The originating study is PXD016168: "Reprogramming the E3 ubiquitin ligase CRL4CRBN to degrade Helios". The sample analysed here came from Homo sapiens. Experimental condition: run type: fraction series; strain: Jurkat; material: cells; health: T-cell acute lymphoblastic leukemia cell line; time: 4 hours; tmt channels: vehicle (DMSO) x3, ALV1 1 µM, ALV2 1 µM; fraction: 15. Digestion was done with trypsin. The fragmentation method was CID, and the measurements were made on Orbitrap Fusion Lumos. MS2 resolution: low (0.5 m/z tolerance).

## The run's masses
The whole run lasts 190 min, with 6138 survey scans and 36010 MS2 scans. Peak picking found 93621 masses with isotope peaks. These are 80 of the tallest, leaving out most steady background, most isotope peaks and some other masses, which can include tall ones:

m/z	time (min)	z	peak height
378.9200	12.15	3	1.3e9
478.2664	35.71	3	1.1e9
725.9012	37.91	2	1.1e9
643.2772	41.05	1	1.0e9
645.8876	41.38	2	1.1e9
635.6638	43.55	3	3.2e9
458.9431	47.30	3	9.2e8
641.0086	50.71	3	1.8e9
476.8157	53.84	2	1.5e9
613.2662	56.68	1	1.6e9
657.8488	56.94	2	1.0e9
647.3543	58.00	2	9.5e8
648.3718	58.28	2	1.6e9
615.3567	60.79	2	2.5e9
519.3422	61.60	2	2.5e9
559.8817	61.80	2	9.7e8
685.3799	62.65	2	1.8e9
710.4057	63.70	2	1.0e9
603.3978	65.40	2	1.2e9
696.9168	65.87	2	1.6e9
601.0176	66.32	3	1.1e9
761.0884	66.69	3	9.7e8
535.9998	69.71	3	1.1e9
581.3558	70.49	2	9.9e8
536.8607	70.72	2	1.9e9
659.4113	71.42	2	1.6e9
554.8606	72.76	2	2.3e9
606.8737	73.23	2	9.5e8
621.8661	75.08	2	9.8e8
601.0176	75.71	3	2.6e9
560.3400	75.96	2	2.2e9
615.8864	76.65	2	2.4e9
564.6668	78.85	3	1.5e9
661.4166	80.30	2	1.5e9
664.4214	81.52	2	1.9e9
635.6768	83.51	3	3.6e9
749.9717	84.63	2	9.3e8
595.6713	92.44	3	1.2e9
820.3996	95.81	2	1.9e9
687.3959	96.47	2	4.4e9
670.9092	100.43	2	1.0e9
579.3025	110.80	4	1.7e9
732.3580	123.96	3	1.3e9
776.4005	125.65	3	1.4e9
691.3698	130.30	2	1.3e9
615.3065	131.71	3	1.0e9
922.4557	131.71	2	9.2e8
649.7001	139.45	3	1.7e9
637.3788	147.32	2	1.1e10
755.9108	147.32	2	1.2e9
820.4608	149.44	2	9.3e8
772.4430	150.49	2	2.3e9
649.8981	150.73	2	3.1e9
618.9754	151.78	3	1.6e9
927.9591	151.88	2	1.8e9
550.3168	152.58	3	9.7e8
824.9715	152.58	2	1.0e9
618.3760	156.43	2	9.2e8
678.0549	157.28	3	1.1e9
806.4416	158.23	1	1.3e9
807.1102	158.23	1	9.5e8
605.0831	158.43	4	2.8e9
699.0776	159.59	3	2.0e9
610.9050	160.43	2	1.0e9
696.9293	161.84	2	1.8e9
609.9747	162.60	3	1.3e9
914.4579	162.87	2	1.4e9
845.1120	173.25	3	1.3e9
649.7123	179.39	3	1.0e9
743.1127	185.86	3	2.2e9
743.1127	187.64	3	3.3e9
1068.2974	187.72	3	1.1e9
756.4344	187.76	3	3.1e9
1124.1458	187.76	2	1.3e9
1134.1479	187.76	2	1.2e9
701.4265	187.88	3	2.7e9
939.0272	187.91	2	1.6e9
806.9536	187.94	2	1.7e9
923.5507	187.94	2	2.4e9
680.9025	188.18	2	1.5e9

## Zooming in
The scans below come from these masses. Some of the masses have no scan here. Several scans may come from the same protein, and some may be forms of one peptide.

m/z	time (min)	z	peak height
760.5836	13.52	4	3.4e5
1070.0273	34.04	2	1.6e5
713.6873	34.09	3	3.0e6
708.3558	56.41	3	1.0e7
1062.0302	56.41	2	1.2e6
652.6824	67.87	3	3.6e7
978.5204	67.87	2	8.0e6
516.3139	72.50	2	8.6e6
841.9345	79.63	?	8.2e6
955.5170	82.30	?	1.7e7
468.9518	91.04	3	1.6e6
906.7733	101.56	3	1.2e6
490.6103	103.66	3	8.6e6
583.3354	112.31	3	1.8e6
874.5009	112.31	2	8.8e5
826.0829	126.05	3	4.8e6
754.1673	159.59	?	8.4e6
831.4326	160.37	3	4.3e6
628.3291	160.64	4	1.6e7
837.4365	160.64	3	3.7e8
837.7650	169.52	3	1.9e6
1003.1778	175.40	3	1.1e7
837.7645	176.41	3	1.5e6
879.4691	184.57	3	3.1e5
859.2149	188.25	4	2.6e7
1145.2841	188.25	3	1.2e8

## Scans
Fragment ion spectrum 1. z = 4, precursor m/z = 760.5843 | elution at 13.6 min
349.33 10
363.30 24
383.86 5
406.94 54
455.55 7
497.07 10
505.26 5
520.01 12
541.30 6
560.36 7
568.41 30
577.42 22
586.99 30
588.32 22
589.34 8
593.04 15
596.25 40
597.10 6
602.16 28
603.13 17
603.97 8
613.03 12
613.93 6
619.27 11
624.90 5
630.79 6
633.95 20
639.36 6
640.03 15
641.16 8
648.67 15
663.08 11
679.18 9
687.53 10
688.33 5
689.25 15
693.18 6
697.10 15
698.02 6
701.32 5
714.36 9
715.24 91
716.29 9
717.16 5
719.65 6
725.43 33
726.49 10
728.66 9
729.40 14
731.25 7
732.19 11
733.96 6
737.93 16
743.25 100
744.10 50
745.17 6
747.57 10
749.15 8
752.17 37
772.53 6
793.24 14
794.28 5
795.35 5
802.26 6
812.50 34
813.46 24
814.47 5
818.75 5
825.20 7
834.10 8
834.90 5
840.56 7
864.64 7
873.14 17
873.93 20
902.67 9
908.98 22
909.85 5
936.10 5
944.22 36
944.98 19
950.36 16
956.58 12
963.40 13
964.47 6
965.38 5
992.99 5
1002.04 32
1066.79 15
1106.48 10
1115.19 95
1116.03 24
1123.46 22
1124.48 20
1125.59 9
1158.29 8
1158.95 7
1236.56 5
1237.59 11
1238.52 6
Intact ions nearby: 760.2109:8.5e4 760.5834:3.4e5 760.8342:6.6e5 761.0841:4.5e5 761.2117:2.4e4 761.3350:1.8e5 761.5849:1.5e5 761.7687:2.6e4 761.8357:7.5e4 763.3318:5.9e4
Best hit: [TMT6plex]-QTEHSPEDAAC[Carbamidomethyl]GPGHIC[Carbamidomethyl]SEQNTNDR
Match probability: 0.99
Annotated peaks: y4+ 505.26 | y5+ +N 619.27 | y8+ +SEQ 963.40 | y9+ +C[Carbamidomethyl] 1123.46 | y10+ +I 1236.56 | y15++ 873.14 | y17++ +AA 944.22 | y21++ 1158.29 | b3+ +[TMT6plex]-QTE 588.32 | b4+ +H 725.43 | b4++ 363.30 | b5+ +S 812.50 | b5++ 406.94 | b7++ +PE 520.01 | b8++ +D 577.42 | b9++ +A 613.03 | b14++ 834.10 | b15++ +H 902.67 | y9-NH3+ 1106.48 | a3+ 560.36 | b3+ 13C 589.34 | b4+ 13C 726.49 | y8+ 13C 964.47

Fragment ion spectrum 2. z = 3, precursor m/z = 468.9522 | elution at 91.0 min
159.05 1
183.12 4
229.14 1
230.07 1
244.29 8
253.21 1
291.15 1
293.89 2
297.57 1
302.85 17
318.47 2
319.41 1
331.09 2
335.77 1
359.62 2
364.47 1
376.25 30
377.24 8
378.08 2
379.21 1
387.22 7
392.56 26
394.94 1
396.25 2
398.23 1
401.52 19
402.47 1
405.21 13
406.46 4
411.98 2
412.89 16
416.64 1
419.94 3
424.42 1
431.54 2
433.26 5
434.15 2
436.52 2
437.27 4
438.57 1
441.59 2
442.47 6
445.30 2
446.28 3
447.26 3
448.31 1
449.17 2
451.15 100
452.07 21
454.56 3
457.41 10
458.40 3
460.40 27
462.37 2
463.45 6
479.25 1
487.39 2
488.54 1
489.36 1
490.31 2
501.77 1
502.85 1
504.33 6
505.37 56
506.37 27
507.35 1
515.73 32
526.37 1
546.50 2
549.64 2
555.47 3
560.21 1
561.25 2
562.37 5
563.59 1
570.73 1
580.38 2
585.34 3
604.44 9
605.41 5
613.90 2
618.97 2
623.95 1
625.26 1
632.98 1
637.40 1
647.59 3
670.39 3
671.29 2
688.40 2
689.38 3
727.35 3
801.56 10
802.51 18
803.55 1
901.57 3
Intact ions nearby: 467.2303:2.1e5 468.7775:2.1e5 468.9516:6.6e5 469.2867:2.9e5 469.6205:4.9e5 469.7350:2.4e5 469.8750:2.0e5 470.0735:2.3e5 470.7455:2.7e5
Best hit: RSFIPSLVEK[TMT6plex]
Match probability: 0.99
Annotated peaks: y1+ +K[TMT6plex] 376.25 | y2+ +E 505.37 | y3+ +V 604.44 | y3++ 302.85 | y6+ +PSL 901.57 | b4+ 504.33 | b6+ +PS 688.40 | b7+ +L 801.56 | b7++ 401.52 | b9++ +VE 515.73 | b6-H2O+ 670.39 | b7-H2O++ 392.56 | b8++ or y6++ 451.15 | y1+ 13C 377.24

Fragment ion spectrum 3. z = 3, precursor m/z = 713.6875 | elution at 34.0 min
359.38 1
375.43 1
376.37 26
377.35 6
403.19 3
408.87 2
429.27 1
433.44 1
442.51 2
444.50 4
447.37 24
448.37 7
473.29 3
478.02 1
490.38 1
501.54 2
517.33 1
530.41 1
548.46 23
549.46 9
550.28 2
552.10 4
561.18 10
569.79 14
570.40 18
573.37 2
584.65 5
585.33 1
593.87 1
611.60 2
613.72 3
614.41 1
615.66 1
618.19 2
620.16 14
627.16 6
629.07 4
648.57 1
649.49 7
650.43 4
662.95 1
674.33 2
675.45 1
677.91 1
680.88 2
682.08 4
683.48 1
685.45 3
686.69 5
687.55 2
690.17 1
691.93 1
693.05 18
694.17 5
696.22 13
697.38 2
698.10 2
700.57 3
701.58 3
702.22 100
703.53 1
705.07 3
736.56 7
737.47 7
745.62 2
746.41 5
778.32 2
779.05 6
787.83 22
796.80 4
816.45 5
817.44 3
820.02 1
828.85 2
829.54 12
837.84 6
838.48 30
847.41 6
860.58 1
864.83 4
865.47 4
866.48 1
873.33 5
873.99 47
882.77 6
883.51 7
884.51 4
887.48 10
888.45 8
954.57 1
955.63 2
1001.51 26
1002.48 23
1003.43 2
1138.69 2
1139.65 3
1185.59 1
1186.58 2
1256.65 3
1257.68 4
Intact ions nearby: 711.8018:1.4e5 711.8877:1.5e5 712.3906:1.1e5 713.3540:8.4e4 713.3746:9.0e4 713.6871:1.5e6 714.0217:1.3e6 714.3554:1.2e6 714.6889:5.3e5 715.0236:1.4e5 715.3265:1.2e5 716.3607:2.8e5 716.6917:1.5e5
Best hit: [TMT6plex]-ENPDMANPSAM[Oxidation]STTAK[TMT6plex]
Match probability: 0.99
Annotated peaks: y1+ +K[TMT6plex] 376.37 | y2+ +A 447.37 | y3+ +T 548.46 | y4+ +T 649.49 | y5+ +S 736.56 | y6+ +M[Oxidation] 883.51 | y9+ +PSA 1138.69 | y9++ 569.79 | b2+ +[TMT6plex]-EN 473.29 | b3+ +P 570.40 | b4+ +D 685.45 | b5+ +M 816.45 | b6+ +A 887.48 | b7+ +N 1001.51 | b10+ +PSA 1256.65 | b11++ +M[Oxidation] 702.22 | b10-H2O++ 620.16 | y1+ 13C 377.35 | y2+ 13C 448.37 | y3+ 13C 549.46 | b5+ 13C 817.44 | y6+ 13C 884.51

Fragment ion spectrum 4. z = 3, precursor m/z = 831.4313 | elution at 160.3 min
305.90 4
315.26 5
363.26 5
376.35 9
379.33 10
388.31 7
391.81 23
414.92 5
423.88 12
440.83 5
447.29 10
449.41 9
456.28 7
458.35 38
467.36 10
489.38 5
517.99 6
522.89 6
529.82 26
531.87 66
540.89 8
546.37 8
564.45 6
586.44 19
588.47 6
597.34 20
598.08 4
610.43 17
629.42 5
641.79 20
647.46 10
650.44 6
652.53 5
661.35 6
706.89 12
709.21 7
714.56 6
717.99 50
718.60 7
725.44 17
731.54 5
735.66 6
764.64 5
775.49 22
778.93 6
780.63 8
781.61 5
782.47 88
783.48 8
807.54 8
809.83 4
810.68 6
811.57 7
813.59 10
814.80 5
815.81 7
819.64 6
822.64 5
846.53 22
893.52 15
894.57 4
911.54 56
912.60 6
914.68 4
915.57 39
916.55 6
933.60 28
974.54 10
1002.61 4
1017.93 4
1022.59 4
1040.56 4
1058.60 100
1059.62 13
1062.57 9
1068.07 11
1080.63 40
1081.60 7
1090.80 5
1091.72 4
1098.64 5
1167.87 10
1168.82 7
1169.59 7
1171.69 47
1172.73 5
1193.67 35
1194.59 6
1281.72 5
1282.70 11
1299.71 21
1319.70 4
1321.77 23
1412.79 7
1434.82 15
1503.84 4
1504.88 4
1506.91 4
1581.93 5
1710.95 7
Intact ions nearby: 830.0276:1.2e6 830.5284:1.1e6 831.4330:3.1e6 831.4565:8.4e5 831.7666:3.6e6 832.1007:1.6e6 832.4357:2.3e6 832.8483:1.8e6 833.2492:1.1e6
Best hit: [TMT6plex]-GTTGTQASFLQLFEGDD[Dehydrated]HK[TMT6plex]
Match probability: 0.75
Also possible: [TMT6plex]-GTTGTQASFLQLFEGD[Dehydrated]DHK[TMT6plex], probability 0.10
Too few site-determining ions to place the modification firmly.
Annotated peaks (first sequence): y1+ +K[TMT6plex] 376.35 | y3+ +D[Dehydrated]H 610.43 | y4+ +D 725.44 | y4++ 363.26 | y5+ +G 782.47 | y5++ 391.81 | y6+ +E 911.54 | y6++ 456.28 | y7+ +F 1058.60 | y7++ 529.82 | y8+ +L 1171.69 | y8++ 586.44 | y9+ +Q 1299.71 | y9++ 650.44 | y10+ +L 1412.79 | y10++ 706.89 | y11++ +F 780.63 | y16++ 1002.61 | b2+ +[TMT6plex]-GT 388.31 | b3+ +T 489.38 | b4+ +G 546.37 | b5+ +T 647.46 | b6+ +Q 775.49 | b7+ +A 846.53 | b7++ 423.88 | b8+ +S 933.60 | b8++ 467.36 | b9+ +F 1080.63 | b9++ 540.89 | b10+ +L 1193.67 | b10++ 597.34 | b11+ +Q 1321.77 | b12+ +L 1434.82 | b12++ 717.99 | b13+ +F 1581.93 | b14+ +E 1710.95 | y6-H2O+ 893.52 | y7-H2O+ 1040.56 | y9-H2O+ 1281.72 | y9-NH3+ 1282.70 | b5-H2O+ 629.42 | b8-H2O+ 915.57 | b9-H2O+ 1062.57 | b9-H2O++ 531.87 | b10-H2O++ 588.47 | y5+ 13C 783.48 | y6+ 13C 912.60 | y7+ 13C 1059.62 | b9+ 13C 1081.60 | y8+ 13C 1172.73 | b10+ 13C 1194.59

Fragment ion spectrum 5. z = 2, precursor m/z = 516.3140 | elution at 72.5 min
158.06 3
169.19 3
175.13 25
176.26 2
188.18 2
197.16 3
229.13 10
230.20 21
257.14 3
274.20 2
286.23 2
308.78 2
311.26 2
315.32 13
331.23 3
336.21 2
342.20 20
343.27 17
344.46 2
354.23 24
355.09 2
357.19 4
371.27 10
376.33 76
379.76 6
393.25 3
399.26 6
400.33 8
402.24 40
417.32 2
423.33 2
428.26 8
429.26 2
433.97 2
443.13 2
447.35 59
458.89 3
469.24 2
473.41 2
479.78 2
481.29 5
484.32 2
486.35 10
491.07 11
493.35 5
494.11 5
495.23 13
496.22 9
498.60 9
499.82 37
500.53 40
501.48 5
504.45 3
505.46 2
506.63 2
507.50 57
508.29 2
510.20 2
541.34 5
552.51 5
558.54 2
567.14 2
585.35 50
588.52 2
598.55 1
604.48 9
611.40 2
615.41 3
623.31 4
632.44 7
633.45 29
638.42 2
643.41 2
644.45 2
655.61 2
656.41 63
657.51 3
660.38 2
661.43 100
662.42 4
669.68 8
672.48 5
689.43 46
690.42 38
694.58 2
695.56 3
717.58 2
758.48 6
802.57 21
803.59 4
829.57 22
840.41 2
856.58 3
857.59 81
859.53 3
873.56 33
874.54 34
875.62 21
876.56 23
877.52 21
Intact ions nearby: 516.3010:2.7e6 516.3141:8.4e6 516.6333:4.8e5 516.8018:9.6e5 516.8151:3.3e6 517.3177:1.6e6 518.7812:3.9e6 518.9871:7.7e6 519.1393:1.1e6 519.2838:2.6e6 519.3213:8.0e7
Best hit: [TMT6plex]-LGNFPVR
Match probability: 0.95
Annotated peaks: y1+ +R 175.13 | y2+ +V 274.20 | y3+ +P 371.27 | y5+ +NF 632.44 | y6+ +G 689.43 | b1+ +[TMT6plex]-L 343.27 | b2+ +G 400.33 | b4+ +NF 661.43 | b5+ +P 758.48 | b6+ +V 857.59 | y3-NH3+ 354.23 | y5-NH3+ 615.41 | y6-NH3+ 672.48 | b4-H2O+ 643.41 | a1+ 315.32 | a3+ 486.35 | a4+ 633.45 | a6+ 829.57 | parent-H2O++ 507.50 | y3-NH3+ 13C 355.09 | b4+ 13C 662.42

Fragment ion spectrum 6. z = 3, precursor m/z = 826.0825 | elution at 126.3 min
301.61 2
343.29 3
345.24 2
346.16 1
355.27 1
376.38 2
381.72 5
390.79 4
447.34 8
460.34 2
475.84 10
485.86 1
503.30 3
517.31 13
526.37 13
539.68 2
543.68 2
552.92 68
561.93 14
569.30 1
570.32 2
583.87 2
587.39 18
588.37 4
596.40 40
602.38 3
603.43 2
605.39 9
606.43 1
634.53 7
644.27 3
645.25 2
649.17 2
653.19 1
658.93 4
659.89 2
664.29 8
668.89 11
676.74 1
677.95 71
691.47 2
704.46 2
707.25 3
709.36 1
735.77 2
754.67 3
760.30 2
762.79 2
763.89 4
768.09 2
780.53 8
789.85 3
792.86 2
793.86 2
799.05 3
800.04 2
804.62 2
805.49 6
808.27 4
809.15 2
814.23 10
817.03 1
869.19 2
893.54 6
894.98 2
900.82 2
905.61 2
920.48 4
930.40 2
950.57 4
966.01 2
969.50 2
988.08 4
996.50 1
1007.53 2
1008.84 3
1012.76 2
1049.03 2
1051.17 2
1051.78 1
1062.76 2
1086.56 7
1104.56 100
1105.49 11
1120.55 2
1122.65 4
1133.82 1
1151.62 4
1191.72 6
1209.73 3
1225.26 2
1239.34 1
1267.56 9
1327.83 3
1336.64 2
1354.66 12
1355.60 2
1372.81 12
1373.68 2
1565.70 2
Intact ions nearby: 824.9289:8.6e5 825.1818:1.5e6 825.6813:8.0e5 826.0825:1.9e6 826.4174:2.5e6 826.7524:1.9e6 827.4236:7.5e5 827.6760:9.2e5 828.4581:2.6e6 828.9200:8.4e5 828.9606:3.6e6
Best hit: [TMT6plex]-LPPATALGTASYPSDGC[Carbamidomethyl]GADGLR
Match probability: 0.99
Annotated peaks: y3+ +GLR 345.24 | y4+ +D 460.34 | y8+ 805.49 | y9+ +D 920.48 | y11+ +PS 1104.56 | y11++ 552.92 | y12+ +Y 1267.56 | y12++ 634.53 | y13+ +S 1354.66 | y13++ 677.95 | y15++ +TA 763.89 | b1+ +[TMT6plex]-L 343.29 | b6+ 780.53 | b7+ +L 893.54 | b7++ 447.34 | b8+ +G 950.57 | b8++ 475.84 | b9++ +T 526.37 | b10+ +A 1122.65 | b10++ 561.93 | b11+ +S 1209.73 | b11++ 605.39 | b12+ +Y 1372.81 | b22++ 1151.62 | y6-H2O+ 570.32 | y13-H2O++ 668.89 | b11-H2O+ 1191.72 | b11-H2O++ 596.40 | y11+ 13C 1105.49 | y13+ 13C 1355.60 | b12+ 13C 1373.68

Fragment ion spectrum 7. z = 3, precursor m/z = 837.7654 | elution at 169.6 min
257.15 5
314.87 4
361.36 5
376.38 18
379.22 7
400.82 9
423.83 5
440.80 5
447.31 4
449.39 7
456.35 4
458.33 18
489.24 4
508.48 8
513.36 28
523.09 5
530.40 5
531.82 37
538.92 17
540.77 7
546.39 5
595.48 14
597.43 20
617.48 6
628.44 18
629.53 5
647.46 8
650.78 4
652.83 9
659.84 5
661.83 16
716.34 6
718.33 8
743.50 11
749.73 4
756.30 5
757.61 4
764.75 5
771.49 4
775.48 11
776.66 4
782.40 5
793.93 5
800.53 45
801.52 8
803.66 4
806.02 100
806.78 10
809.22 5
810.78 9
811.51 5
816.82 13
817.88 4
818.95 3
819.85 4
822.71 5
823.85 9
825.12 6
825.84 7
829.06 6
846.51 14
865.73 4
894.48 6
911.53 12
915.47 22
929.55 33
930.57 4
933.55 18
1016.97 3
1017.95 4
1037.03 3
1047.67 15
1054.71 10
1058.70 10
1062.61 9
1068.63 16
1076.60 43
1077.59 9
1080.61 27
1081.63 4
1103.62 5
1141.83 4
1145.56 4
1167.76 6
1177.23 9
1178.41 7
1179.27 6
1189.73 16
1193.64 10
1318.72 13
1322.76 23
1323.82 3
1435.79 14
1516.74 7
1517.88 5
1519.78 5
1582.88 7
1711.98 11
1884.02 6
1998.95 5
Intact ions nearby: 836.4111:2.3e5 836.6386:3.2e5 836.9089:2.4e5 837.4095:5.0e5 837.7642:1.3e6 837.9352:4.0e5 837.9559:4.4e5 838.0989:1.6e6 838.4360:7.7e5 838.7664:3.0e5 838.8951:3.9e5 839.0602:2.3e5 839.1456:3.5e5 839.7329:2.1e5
Best hit: [TMT6plex]-GTTGTQASFLQ[Deamidated]LFEGDDHK[TMT6plex]
Match probability: 0.99
Annotated peaks: y1+ +K[TMT6plex] 376.38 | y2+ +H 513.36 | y3+ +D 628.44 | y3++ 314.87 | y4+ +D 743.50 | y5+ +G 800.53 | y5++ 400.82 | y6+ +E 929.55 | y7+ +F 1076.60 | y7++ 538.92 | y8+ +L 1189.73 | y8++ 595.48 | y9+ +Q[Deamidated] 1318.72 | y9++ 659.84 | b3+ +[TMT6plex]-GTT 489.24 | b4+ +G 546.39 | b5+ +T 647.46 | b6+ +Q 775.48 | b7+ +A 846.51 | b8+ +S 933.55 | b9+ +F 1080.61 | b9++ 540.77 | b10+ +L 1193.64 | b10++ 597.43 | b11+ +Q[Deamidated] 1322.76 | b11++ 661.83 | b12+ +L 1435.79 | b12++ 718.33 | b13+ +F 1582.88 | b14+ +E 1711.98 | b16+ +GD 1884.02 | b17+ +D 1998.95 | b18++ +H 1068.63 | y5-H2O+ 782.40 | y6-H2O+ 911.53 | b8-H2O+ 915.47 | b9-H2O++ 531.82 | b11-H2O++ 652.83 | y17++ or b9-H2O+ 1062.61 | y3+ 13C 629.53 | b6+ 13C 776.66 | y5+ 13C 801.52 | y6+ 13C 930.57 | y7+ 13C 1077.59 | b9+ 13C 1081.63 | b11+ 13C 1323.82

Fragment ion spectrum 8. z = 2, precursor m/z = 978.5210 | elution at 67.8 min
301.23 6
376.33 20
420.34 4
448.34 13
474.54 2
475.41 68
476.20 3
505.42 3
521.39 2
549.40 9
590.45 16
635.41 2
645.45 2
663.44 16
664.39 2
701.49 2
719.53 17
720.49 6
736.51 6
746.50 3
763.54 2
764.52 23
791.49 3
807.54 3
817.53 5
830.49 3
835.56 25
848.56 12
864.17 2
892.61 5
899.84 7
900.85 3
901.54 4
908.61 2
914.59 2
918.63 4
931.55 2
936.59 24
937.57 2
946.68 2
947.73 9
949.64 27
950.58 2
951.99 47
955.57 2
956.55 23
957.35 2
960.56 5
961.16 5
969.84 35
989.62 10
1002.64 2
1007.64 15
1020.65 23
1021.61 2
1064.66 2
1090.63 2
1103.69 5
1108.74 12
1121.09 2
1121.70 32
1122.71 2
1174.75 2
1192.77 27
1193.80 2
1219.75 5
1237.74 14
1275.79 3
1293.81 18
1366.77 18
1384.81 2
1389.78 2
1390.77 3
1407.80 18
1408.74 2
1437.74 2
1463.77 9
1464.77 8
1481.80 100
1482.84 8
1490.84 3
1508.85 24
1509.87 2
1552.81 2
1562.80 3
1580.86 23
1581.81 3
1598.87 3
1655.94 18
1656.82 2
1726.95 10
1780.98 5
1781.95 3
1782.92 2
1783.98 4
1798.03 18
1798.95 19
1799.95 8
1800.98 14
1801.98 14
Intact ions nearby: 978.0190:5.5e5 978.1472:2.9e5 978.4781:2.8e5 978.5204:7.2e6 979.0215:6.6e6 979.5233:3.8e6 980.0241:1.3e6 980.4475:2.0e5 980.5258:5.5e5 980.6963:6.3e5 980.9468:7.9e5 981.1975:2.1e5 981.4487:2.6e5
Best hit: [TMT6plex]-AFTNTATATEEDVK[TMT6plex]
Match probability: 0.99
Annotated peaks: y1+ +K[TMT6plex] 376.33 | y2+ +V 475.41 | y3+ +D 590.45 | y4+ +E 719.53 | y5+ +E 848.56 | y6+ +T 949.64 | y7+ +A 1020.65 | y8+ +T 1121.70 | y9+ +A 1192.77 | y10+ +T 1293.81 | y11+ +N 1407.80 | y12+ +T 1508.85 | y13+ +F 1655.94 | b1+ +[TMT6plex]-A 301.23 | b2+ +F 448.34 | b3+ +T 549.40 | b4+ +N 663.44 | b5+ +T 764.52 | b6+ +A 835.56 | b7+ +T 936.59 | b8+ +A 1007.64 | b9+ +T 1108.74 | b10+ +E 1237.74 | b11+ +E 1366.77 | b12+ +D 1481.80 | b13+ +V 1580.86 | y4-H2O+ 701.49 | y5-H2O+ 830.49 | y6-H2O+ 931.55 | y7-H2O+ 1002.64 | y8-H2O+ 1103.69 | y9-H2O+ 1174.75 | y10-H2O+ 1275.79 | y11-H2O+ 1389.78 | y11-NH3+ 1390.77 | y12-H2O+ 1490.84 | b4-H2O+ 645.45 | b5-H2O+ 746.50 | b6-H2O+ 817.53 | b7-H2O+ 918.63 | b8-H2O+ 989.62 | b9-H2O+ 1090.63 | b10-H2O+ 1219.75 | b12-H2O+ 1463.77 | b13-H2O+ 1562.80 | a2+ 420.34 | a3+ 521.39 | a4+ 635.41 | a5+ 736.51 | a6+ 807.54 | a7+ 908.61 | parent-H2O++ 969.84 | b4+ 13C 664.39 | y4+ 13C 720.49 | b7+ 13C 937.57 | y6+ 13C 950.58 | y7+ 13C 1021.61 | y8+ 13C 1122.71 | y9+ 13C 1193.80 | y11+ 13C 1408.74 | b12+ 13C 1482.84 | y12+ 13C 1509.87 | b13+ 13C 1581.81 | y13+ 13C 1656.82

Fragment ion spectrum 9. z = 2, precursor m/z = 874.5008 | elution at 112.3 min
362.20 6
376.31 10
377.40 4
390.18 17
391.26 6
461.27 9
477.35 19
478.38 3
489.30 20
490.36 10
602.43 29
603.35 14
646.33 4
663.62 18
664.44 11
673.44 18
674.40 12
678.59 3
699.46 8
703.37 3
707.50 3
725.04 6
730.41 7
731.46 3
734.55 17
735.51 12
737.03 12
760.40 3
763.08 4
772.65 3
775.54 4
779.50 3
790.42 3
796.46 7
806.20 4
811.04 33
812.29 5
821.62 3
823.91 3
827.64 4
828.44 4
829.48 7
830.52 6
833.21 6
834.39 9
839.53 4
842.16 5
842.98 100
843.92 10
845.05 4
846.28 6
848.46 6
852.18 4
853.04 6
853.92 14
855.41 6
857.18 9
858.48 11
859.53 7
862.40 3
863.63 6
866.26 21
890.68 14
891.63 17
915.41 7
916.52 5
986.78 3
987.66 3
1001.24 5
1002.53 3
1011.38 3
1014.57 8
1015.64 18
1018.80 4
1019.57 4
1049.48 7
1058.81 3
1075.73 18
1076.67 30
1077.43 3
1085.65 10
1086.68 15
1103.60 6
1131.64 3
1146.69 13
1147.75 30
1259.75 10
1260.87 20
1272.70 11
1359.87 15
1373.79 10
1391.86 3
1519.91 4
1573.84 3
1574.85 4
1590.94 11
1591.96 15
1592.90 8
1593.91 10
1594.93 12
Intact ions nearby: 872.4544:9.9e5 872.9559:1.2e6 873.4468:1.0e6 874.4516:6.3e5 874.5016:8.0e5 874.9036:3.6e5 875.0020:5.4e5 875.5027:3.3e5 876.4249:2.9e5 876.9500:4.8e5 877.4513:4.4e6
Best hit: [TMT6plex]-C[Carbamidomethyl]VIAGQGVAWTK[TMT6plex]
Match probability: 0.99
Annotated peaks: y1+ +K[TMT6plex] 376.31 | y2+ +T 477.35 | y3+ +W 663.62 | y4+ +A 734.55 | y6+ +GV 890.68 | y8+ +GQ 1075.73 | y9+ +A 1146.69 | y10+ +I 1259.75 | b1+ +[TMT6plex]-C[Carbamidomethyl] 390.18 | b2+ +V 489.30 | b3+ +I 602.43 | b4+ +A 673.44 | b5+ +G 730.41 | b6+ +Q 858.48 | b7+ +G 915.41 | b8+ +V 1014.57 | b9+ +A 1085.65 | a1+ 362.20 | a2+ 461.27 | b1+ 13C 391.26 | y2+ 13C 478.38 | b3+ 13C 603.35 | b5+ 13C 731.46 | b6+ 13C 859.53 | b7+ 13C 916.52

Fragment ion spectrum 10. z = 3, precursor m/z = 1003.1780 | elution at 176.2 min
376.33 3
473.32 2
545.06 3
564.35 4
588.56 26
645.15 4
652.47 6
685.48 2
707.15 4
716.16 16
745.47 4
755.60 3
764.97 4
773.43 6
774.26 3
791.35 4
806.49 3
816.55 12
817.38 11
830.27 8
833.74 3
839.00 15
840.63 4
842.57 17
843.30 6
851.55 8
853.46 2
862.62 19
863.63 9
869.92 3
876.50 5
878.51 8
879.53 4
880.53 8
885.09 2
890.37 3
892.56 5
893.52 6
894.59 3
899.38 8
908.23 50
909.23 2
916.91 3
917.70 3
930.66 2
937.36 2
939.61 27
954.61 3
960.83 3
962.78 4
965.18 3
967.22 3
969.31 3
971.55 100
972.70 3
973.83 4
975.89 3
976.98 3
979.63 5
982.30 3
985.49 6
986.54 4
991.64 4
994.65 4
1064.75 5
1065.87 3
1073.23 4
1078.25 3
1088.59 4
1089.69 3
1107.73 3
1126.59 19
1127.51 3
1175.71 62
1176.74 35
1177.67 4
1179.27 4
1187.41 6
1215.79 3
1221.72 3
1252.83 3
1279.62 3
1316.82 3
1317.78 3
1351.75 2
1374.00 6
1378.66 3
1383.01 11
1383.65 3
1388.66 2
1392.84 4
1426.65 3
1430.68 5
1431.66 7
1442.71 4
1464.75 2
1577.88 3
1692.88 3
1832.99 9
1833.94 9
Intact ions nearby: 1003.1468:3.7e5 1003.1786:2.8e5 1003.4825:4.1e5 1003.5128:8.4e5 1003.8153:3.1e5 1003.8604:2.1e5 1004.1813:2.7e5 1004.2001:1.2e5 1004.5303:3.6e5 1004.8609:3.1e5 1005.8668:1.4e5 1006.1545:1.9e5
Best hit: [TMT6plex]-ENSSGSSPLDQVDSSLPSEPIFEK[TMT6plex]
Match probability: 0.99
Annotated peaks: y1+ +K[TMT6plex] 376.33 | y3+ +FE 652.47 | y5+ +PI 862.62 | y6+ +E 991.64 | y8+ +PS 1175.71 | y8++ 588.56 | y12+ 1577.88 | y13++ +V 839.00 | b2+ +[TMT6plex]-EN 473.32 | b7+ 878.51 | b9+ +PL 1088.59 | b12+ +DQV 1430.68 | b12++ 716.16 | b16+ 1832.99 | b16-H2O++ 908.23 | y5+ 13C 863.63 | b7+ 13C 879.53 | b9+ 13C 1089.69 | y8+ 13C 1176.74 | b16+ 13C 1833.94

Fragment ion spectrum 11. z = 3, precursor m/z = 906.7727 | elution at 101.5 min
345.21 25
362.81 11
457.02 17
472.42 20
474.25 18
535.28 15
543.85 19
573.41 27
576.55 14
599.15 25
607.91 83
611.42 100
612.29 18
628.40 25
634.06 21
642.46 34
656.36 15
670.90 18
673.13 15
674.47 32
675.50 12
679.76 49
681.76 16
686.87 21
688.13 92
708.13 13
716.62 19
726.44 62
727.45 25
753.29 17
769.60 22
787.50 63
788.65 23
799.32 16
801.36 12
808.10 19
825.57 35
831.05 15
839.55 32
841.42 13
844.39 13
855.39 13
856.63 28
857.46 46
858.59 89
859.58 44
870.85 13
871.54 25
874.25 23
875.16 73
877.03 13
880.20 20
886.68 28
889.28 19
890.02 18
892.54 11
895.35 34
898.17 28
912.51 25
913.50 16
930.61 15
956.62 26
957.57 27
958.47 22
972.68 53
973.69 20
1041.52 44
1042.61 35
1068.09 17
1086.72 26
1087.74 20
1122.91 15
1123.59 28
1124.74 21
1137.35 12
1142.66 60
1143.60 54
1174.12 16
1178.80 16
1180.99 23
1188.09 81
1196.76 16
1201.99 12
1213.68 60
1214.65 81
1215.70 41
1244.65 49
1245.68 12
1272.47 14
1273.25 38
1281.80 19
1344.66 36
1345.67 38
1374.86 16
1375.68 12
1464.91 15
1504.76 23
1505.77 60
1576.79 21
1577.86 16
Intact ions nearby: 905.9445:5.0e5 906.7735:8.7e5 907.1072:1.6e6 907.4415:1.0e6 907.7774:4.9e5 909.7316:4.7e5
Best hit: [TMT6plex]-EITTLANNQC[Carbamidomethyl]MATESVDHELGR
Match probability: 0.99
Annotated peaks: y3+ +LGR 345.21 | y4+ +E 474.25 | y5+ +H 611.42 | y6+ +D 726.44 | y7+ +V 825.57 | y8+ +S 912.51 | y8++ 457.02 | y9+ +E 1041.52 | y10+ +T 1142.66 | y11+ +A 1213.68 | y12+ +M 1344.66 | y12++ 673.13 | y13+ +C[Carbamidomethyl] 1504.76 | y15++ +NQ 874.25 | b2+ +[TMT6plex]-EI 472.42 | b3+ +T 573.41 | b4+ +T 674.47 | b5+ +L 787.50 | b6+ +A 858.59 | b7+ +N 972.68 | b8+ +N 1086.72 | b9+ +Q 1214.65 | b10+ +C[Carbamidomethyl] 1374.86 | b11+ +M 1505.77 | b12+ +A 1576.79 | b13++ +T 839.55 | b9-H2O+ 1196.76 | b19-H2O++ 1178.80 | y5+ 13C 612.29 | b4+ 13C 675.50 | y6+ 13C 727.45 | b5+ 13C 788.65 | b6+ 13C 859.58 | y8+ 13C 913.50 | b7+ 13C 973.69 | y9+ 13C 1042.61 | b8+ 13C 1087.74 | y10+ 13C 1143.60 | b9+ 13C 1215.70 | b10+ 13C 1375.68 | b12+ 13C 1577.86

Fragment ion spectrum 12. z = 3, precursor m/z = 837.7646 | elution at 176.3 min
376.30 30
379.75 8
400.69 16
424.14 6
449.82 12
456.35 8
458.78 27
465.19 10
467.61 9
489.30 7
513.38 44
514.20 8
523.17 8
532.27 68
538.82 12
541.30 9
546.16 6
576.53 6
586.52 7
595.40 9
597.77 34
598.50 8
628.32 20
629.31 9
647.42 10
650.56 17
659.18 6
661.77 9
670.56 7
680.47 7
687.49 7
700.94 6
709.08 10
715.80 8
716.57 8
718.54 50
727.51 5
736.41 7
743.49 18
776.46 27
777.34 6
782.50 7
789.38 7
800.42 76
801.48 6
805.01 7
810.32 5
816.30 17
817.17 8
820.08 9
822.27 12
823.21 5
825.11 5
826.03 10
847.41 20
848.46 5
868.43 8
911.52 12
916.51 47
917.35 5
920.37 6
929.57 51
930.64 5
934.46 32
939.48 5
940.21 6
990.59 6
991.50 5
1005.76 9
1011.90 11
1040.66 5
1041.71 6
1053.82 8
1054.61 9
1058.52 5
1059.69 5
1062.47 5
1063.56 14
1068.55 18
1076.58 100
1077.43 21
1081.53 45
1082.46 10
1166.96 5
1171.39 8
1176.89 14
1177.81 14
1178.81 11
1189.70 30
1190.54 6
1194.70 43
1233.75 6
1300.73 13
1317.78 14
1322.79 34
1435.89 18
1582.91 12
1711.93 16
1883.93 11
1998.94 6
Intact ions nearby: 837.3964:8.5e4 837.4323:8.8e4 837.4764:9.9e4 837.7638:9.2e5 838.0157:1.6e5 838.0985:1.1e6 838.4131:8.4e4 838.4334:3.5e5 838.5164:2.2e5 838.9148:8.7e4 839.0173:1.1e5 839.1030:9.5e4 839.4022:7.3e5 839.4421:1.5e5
The same precursor as scan 7, but 7 min later. A modification may sit on another residue here, which would move the fragments between the two sites. The peaks in common include that scan's y4+, y5+, y5++, y6+, y7+, y7++, y8+ and y8++.
Best hit: [TMT6plex]-GTTGTQ[Deamidated]ASFLQLFEGDDHK[TMT6plex]
Match probability: 0.99
Annotated peaks: y1+ +K[TMT6plex] 376.30 | y2+ +H 513.38 | y3+ +D 628.32 | y4+ +D 743.49 | y5+ +G 800.42 | y5++ 400.69 | y6+ +E 929.57 | y6++ 465.19 | y7+ +F 1076.58 | y7++ 538.82 | y8+ +L 1189.70 | y8++ 595.40 | y9+ +Q 1317.78 | y10++ +L 715.80 | y11++ +F 789.38 | y13++ +AS 868.43 | y16++ +GTQ[Deamidated] 1011.90 | y17++ +T 1062.47 | y17+++ 709.08 | b3+ +[TMT6plex]-GTT 489.30 | b5+ +GT 647.42 | b6+ +Q[Deamidated] 776.46 | b7+ +A 847.41 | b8+ +S 934.46 | b9+ +F 1081.53 | b9++ 541.30 | b10+ +L 1194.70 | b10++ 597.77 | b11+ +Q 1322.79 | b11++ 661.77 | b12+ +L 1435.89 | b12++ 718.54 | b13+ +F 1582.91 | b14+ +E 1711.93 | b16+ +GD 1883.93 | b17+ +D 1998.94 | b18++ +H 1068.55 | y5-H2O+ 782.50 | y6-H2O+ 911.52 | y7-H2O+ 1058.52 | y9-NH3+ 1300.73 | b8-H2O+ 916.51 | b9-H2O+ 1063.56 | b9-H2O++ 532.27 | y2+ 13C 514.20 | y3+ 13C 629.31 | b6+ 13C 777.34 | y5+ 13C 801.48 | b7+ 13C 848.46 | b8-H2O+ 13C 917.35 | y6+ 13C 930.64 | y7+ 13C 1077.43 | b9+ 13C 1082.46 | y8+ 13C 1190.54

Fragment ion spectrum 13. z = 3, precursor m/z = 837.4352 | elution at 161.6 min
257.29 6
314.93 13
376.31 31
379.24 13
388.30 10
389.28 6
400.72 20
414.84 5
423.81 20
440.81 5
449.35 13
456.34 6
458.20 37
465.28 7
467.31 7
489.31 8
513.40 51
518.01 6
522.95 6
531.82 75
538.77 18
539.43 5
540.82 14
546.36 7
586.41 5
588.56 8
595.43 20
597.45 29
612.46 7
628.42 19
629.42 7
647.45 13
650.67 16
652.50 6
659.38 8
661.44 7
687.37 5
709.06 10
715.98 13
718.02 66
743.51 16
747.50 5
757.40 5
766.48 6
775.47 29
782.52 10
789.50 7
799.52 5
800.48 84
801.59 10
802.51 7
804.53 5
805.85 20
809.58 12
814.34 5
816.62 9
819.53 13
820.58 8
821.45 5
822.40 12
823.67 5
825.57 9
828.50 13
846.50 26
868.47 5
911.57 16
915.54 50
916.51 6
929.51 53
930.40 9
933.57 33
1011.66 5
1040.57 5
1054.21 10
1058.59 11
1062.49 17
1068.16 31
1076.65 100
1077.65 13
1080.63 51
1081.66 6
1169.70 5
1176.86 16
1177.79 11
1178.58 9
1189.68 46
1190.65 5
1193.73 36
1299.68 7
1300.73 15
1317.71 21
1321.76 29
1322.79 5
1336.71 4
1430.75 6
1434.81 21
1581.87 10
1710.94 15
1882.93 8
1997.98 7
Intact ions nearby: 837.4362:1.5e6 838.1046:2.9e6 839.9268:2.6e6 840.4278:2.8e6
Compared with scan 12, this peptide measures about 0.99 Da lighter. The peaks in common include that scan's y7++, y8+, y8++, y9+, y10++, y11++, y13++ and y16++.
Best hit: [TMT6plex]-GTTGTQASFLQLFEGDDHK[TMT6plex]
Match probability: 0.99
Annotated peaks: y1+ +K[TMT6plex] 376.31 | y2+ +H 513.40 | y2++ 257.29 | y3+ +D 628.42 | y3++ 314.93 | y4+ +D 743.51 | y5+ +G 800.48 | y5++ 400.72 | y6+ +E 929.51 | y6++ 465.28 | y7+ +F 1076.65 | y7++ 538.77 | y8+ +L 1189.68 | y8++ 595.43 | y9+ +Q 1317.71 | y9++ 659.38 | y10+ +L 1430.75 | y10++ 715.98 | y11++ +F 789.50 | y13++ +AS 868.47 | y16++ +GTQ 1011.66 | b2+ +[TMT6plex]-GT 388.30 | b3+ +T 489.31 | b4+ +G 546.36 | b5+ +T 647.45 | b6+ +Q 775.47 | b7+ +A 846.50 | b7++ 423.81 | b8+ +S 933.57 | b9+ +F 1080.63 | b9++ 540.82 | b10+ +L 1193.73 | b10++ 597.45 | b11+ +Q 1321.76 | b11++ 661.44 | b12+ +L 1434.81 | b12++ 718.02 | b13+ +F 1581.87 | b14+ +E 1710.94 | b16+ +GD 1882.93 | b17+ +D 1997.98 | b18++ +H 1068.16 | y6-H2O+ 911.57 | y7-H2O+ 1058.59 | y9-H2O+ 1299.68 | y9-NH3+ 1300.73 | b6-H2O+ 757.40 | b7-H2O+ 828.50 | b8-H2O+ 915.54 | b9-H2O++ 531.82 | b10-H2O++ 588.56 | b11-H2O++ 652.50 | b12-H2O++ 709.06 | a6+ 747.50 | b13-H2O++ or y5-H2O+ 782.52 | y5+ 13C 801.59 | y6+ 13C 930.40 | y7+ 13C 1077.65 | b9+ 13C 1081.66 | y8+ 13C 1190.65 | b11+ 13C 1322.79

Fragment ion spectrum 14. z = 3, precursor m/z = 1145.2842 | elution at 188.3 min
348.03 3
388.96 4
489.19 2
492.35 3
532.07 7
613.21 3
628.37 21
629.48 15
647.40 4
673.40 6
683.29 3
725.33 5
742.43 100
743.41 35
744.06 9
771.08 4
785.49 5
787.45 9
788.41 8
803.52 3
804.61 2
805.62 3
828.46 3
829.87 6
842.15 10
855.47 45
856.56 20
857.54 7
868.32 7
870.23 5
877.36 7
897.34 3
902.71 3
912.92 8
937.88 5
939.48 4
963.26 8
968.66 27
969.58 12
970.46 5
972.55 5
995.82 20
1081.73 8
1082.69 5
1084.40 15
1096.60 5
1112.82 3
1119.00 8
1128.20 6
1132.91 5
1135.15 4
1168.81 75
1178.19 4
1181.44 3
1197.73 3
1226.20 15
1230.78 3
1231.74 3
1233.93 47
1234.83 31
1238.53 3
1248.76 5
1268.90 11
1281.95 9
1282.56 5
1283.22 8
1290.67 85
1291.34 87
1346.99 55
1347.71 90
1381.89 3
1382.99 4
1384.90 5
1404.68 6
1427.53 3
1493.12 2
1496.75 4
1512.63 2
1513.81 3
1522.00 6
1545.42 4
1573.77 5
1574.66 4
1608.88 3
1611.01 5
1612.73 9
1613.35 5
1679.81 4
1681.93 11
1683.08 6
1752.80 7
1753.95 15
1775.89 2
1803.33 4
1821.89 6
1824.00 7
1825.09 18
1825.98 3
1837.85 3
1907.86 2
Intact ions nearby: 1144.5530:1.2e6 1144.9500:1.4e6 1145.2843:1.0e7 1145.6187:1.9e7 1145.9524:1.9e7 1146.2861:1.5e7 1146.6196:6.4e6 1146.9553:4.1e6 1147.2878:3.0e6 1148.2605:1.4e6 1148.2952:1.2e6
Best hit: [TMT6plex]-SVAWNPSPAVC[Carbamidomethyl]LVAAAVEDSVLLLNPALGDR
Match probability: 0.90
Annotated peaks: y6+ 628.37 | y7+ +N 742.43 | y8+ +L 855.47 | y9+ +L 968.66 | y10+ +L 1081.73 | b4+ 673.40 | b5+ +N 787.45 | b19++ 1084.40 | b22++ +SVL 1233.93 | b23++ +L 1290.67 | b24++ +L 1346.99 | y18++ or b16++ 912.92 | b20-H2O++ or b20-NH3++ 1119.00 | b14+ or y16+ 1681.93 | y7+ 13C 743.41 | y9+ 13C 969.58 | y10+ 13C 1082.69

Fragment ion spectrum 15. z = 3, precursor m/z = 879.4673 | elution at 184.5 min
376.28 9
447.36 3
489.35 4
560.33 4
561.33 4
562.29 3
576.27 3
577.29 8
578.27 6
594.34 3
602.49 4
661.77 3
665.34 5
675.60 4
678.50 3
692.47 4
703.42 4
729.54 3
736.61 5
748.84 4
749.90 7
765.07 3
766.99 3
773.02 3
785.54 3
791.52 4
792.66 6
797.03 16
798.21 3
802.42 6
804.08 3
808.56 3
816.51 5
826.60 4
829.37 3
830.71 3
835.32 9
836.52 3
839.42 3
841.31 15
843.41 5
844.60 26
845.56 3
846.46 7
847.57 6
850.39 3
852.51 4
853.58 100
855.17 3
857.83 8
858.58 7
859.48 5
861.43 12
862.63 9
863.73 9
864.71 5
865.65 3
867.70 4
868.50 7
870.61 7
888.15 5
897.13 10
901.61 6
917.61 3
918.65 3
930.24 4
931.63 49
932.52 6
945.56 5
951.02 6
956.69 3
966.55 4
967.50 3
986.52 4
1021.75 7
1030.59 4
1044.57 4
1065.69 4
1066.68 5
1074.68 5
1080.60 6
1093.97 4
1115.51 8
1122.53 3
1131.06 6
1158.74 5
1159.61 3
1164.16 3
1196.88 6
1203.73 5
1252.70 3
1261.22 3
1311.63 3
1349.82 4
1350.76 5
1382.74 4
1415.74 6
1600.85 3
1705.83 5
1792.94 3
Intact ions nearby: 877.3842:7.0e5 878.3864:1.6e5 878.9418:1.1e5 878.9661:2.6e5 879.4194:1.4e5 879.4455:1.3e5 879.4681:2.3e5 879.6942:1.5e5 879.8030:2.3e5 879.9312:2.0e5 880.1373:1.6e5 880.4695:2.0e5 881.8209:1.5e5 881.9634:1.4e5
Best hit: [TMT6plex]-QM[Oxidation]VVLEEEFQNISPEELK[TMT6plex]
Match probability: 0.99
Annotated peaks: y1+ +K[TMT6plex] 376.28 | y2+ +L 489.35 | y5+ +PEE 844.60 | y6+ +S 931.63 | y7+ +I 1044.57 | y8+ +N 1158.74 | y12++ 846.46 | b4+ 703.42 | b5+ +L 816.51 | b8+ +EEE 1203.73 | b9+ +F 1350.76 | b11++ +QN 797.03 | b12+ +I 1705.83 | b12++ 853.58 | b13+ +S 1792.94 | b13++ 897.13 | y4-H2O+ 729.54 | y5-H2O+ 826.60 | y5+ 13C 845.56 | y6+ 13C 932.52 | y8+ 13C 1159.61

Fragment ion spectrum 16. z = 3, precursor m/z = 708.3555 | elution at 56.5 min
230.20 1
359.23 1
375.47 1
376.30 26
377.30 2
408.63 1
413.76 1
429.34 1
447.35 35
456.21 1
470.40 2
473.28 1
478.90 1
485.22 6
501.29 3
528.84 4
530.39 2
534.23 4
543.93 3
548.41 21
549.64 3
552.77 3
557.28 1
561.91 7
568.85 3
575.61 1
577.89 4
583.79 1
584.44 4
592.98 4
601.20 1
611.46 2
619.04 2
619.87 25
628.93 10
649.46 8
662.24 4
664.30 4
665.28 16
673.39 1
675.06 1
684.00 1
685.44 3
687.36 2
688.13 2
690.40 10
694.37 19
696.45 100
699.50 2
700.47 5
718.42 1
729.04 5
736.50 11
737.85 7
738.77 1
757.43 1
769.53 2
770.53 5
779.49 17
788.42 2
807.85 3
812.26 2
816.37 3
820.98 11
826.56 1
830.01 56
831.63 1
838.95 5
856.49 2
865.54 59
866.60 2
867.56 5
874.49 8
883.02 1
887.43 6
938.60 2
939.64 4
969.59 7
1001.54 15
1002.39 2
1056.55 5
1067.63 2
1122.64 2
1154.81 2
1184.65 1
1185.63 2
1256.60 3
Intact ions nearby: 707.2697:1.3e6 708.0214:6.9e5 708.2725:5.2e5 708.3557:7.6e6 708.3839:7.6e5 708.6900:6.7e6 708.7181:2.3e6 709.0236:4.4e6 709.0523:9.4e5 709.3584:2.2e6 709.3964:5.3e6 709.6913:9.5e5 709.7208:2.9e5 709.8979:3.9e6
Relative to scan 3, this peptide measures about 16.00 Da lighter. Recurring here: scan 3's b6+, b7+, b10+, y1+, y2+, y3+, y4+ and y5+. Moved by the same mass, divided by the ion's charge: that scan's b11++ to 694.37, y6+ to 867.56, y9+ to 1122.64, y9++ to 561.91.
Best hit: [TMT6plex]-ENPDMANPSAMSTTAK[TMT6plex]
Match probability: 0.99
Annotated peaks: y1+ +K[TMT6plex] 376.30 | y2+ +A 447.35 | y3+ +T 548.41 | y4+ +T 649.46 | y5+ +S 736.50 | y6+ +M 867.56 | y9+ +PSA 1122.64 | y9++ 561.91 | y10++ +N 619.04 | b5+ 816.37 | b6+ +A 887.43 | b7+ +N 1001.54 | b9+ +PS 1185.63 | b10+ +A 1256.60 | b10++ 628.93 | b11++ +M 694.37 | b12++ +S 737.85 | b14++ +TT 838.95 | b9-H2O++ 584.44 | b10-H2O++ 619.87 | b12-H2O++ 729.04 | b13-H2O++ 779.49 | b14-H2O++ 830.01 | b15-H2O++ 865.54 | y1+ 13C 377.30 | b7+ 13C 1002.39

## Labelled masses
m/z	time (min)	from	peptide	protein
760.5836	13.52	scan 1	[TMT6plex]-QTEHSPEDAAC[Carbamidomethyl]GPGHIC[Carbamidomethyl]SEQNTNDR	PJA2
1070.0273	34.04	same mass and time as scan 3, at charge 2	[TMT6plex]-ENPDMANPSAM[Oxidation]STTAK[TMT6plex]	SAMD9
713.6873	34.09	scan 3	[TMT6plex]-ENPDMANPSAM[Oxidation]STTAK[TMT6plex]	SAMD9
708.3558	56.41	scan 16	[TMT6plex]-ENPDMANPSAMSTTAK[TMT6plex]	SAMD9
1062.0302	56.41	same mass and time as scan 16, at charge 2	[TMT6plex]-ENPDMANPSAMSTTAK[TMT6plex]	SAMD9
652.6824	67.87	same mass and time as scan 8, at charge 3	[TMT6plex]-AFTNTATATEEDVK[TMT6plex]	SAMD9
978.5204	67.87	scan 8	[TMT6plex]-AFTNTATATEEDVK[TMT6plex]	SAMD9
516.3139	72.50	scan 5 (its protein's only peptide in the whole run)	[TMT6plex]-LGNFPVR	PML (rests on one peptide)
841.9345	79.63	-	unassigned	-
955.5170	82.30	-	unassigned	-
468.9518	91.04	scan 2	RSFIPSLVEK[TMT6plex]	BOP1
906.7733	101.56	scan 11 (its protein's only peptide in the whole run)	[TMT6plex]-EITTLANNQC[Carbamidomethyl]MATESVDHELGR	EHMT1 (rests on one peptide)
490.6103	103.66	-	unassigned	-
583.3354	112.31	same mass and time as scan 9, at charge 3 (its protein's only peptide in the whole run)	[TMT6plex]-C[Carbamidomethyl]VIAGQGVAWTK[TMT6plex]	CR2 (rests on one peptide)
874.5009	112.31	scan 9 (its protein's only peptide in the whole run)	[TMT6plex]-C[Carbamidomethyl]VIAGQGVAWTK[TMT6plex]	CR2 (rests on one peptide)
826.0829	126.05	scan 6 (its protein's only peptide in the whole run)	[TMT6plex]-LPPATALGTASYPSDGC[Carbamidomethyl]GADGLR	NOL4L (rests on one peptide)
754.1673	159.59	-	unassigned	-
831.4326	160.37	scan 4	[TMT6plex]-GTTGTQASFLQLFEGDD[Dehydrated]HK[TMT6plex] (site uncertain)	ADSL
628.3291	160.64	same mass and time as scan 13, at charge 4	[TMT6plex]-GTTGTQASFLQLFEGDDHK[TMT6plex]	ADSL
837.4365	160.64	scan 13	[TMT6plex]-GTTGTQASFLQLFEGDDHK[TMT6plex]	ADSL
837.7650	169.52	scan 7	[TMT6plex]-GTTGTQASFLQ[Deamidated]LFEGDDHK[TMT6plex]	ADSL
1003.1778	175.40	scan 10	[TMT6plex]-ENSSGSSPLDQVDSSLPSEPIFEK[TMT6plex]	PJA2
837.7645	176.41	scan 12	[TMT6plex]-GTTGTQ[Deamidated]ASFLQLFEGDDHK[TMT6plex]	ADSL
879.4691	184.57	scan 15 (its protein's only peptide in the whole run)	[TMT6plex]-QM[Oxidation]VVLEEEFQNISPEELK[TMT6plex]	GMFG (rests on one peptide)
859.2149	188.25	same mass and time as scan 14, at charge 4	[TMT6plex]-SVAWNPSPAVC[Carbamidomethyl]LVAAAVEDSVLLLNPALGDR	BOP1
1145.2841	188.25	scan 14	[TMT6plex]-SVAWNPSPAVC[Carbamidomethyl]LVAAAVEDSVLLLNPALGDR	BOP1

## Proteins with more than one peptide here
- Scans 1 and 10: 2 peptides of E3 ubiquitin-protein ligase Praja-2 (PJA2, O43164). These scans cover residues 74-97 and 278-302 of its 708 residues.
- Scans 2 and 14: 2 peptides of Ribosome biogenesis protein BOP1 (BOP1, Q14137). These scans cover residues 244-253 and 459-489 of its 746 residues.
- Scans 3, 8 and 16: 2 peptides of Sterile alpha motif domain-containing protein 9 (SAMD9, Q5K651). These scans cover residues 118-133 and 199-212 of its 1589 residues.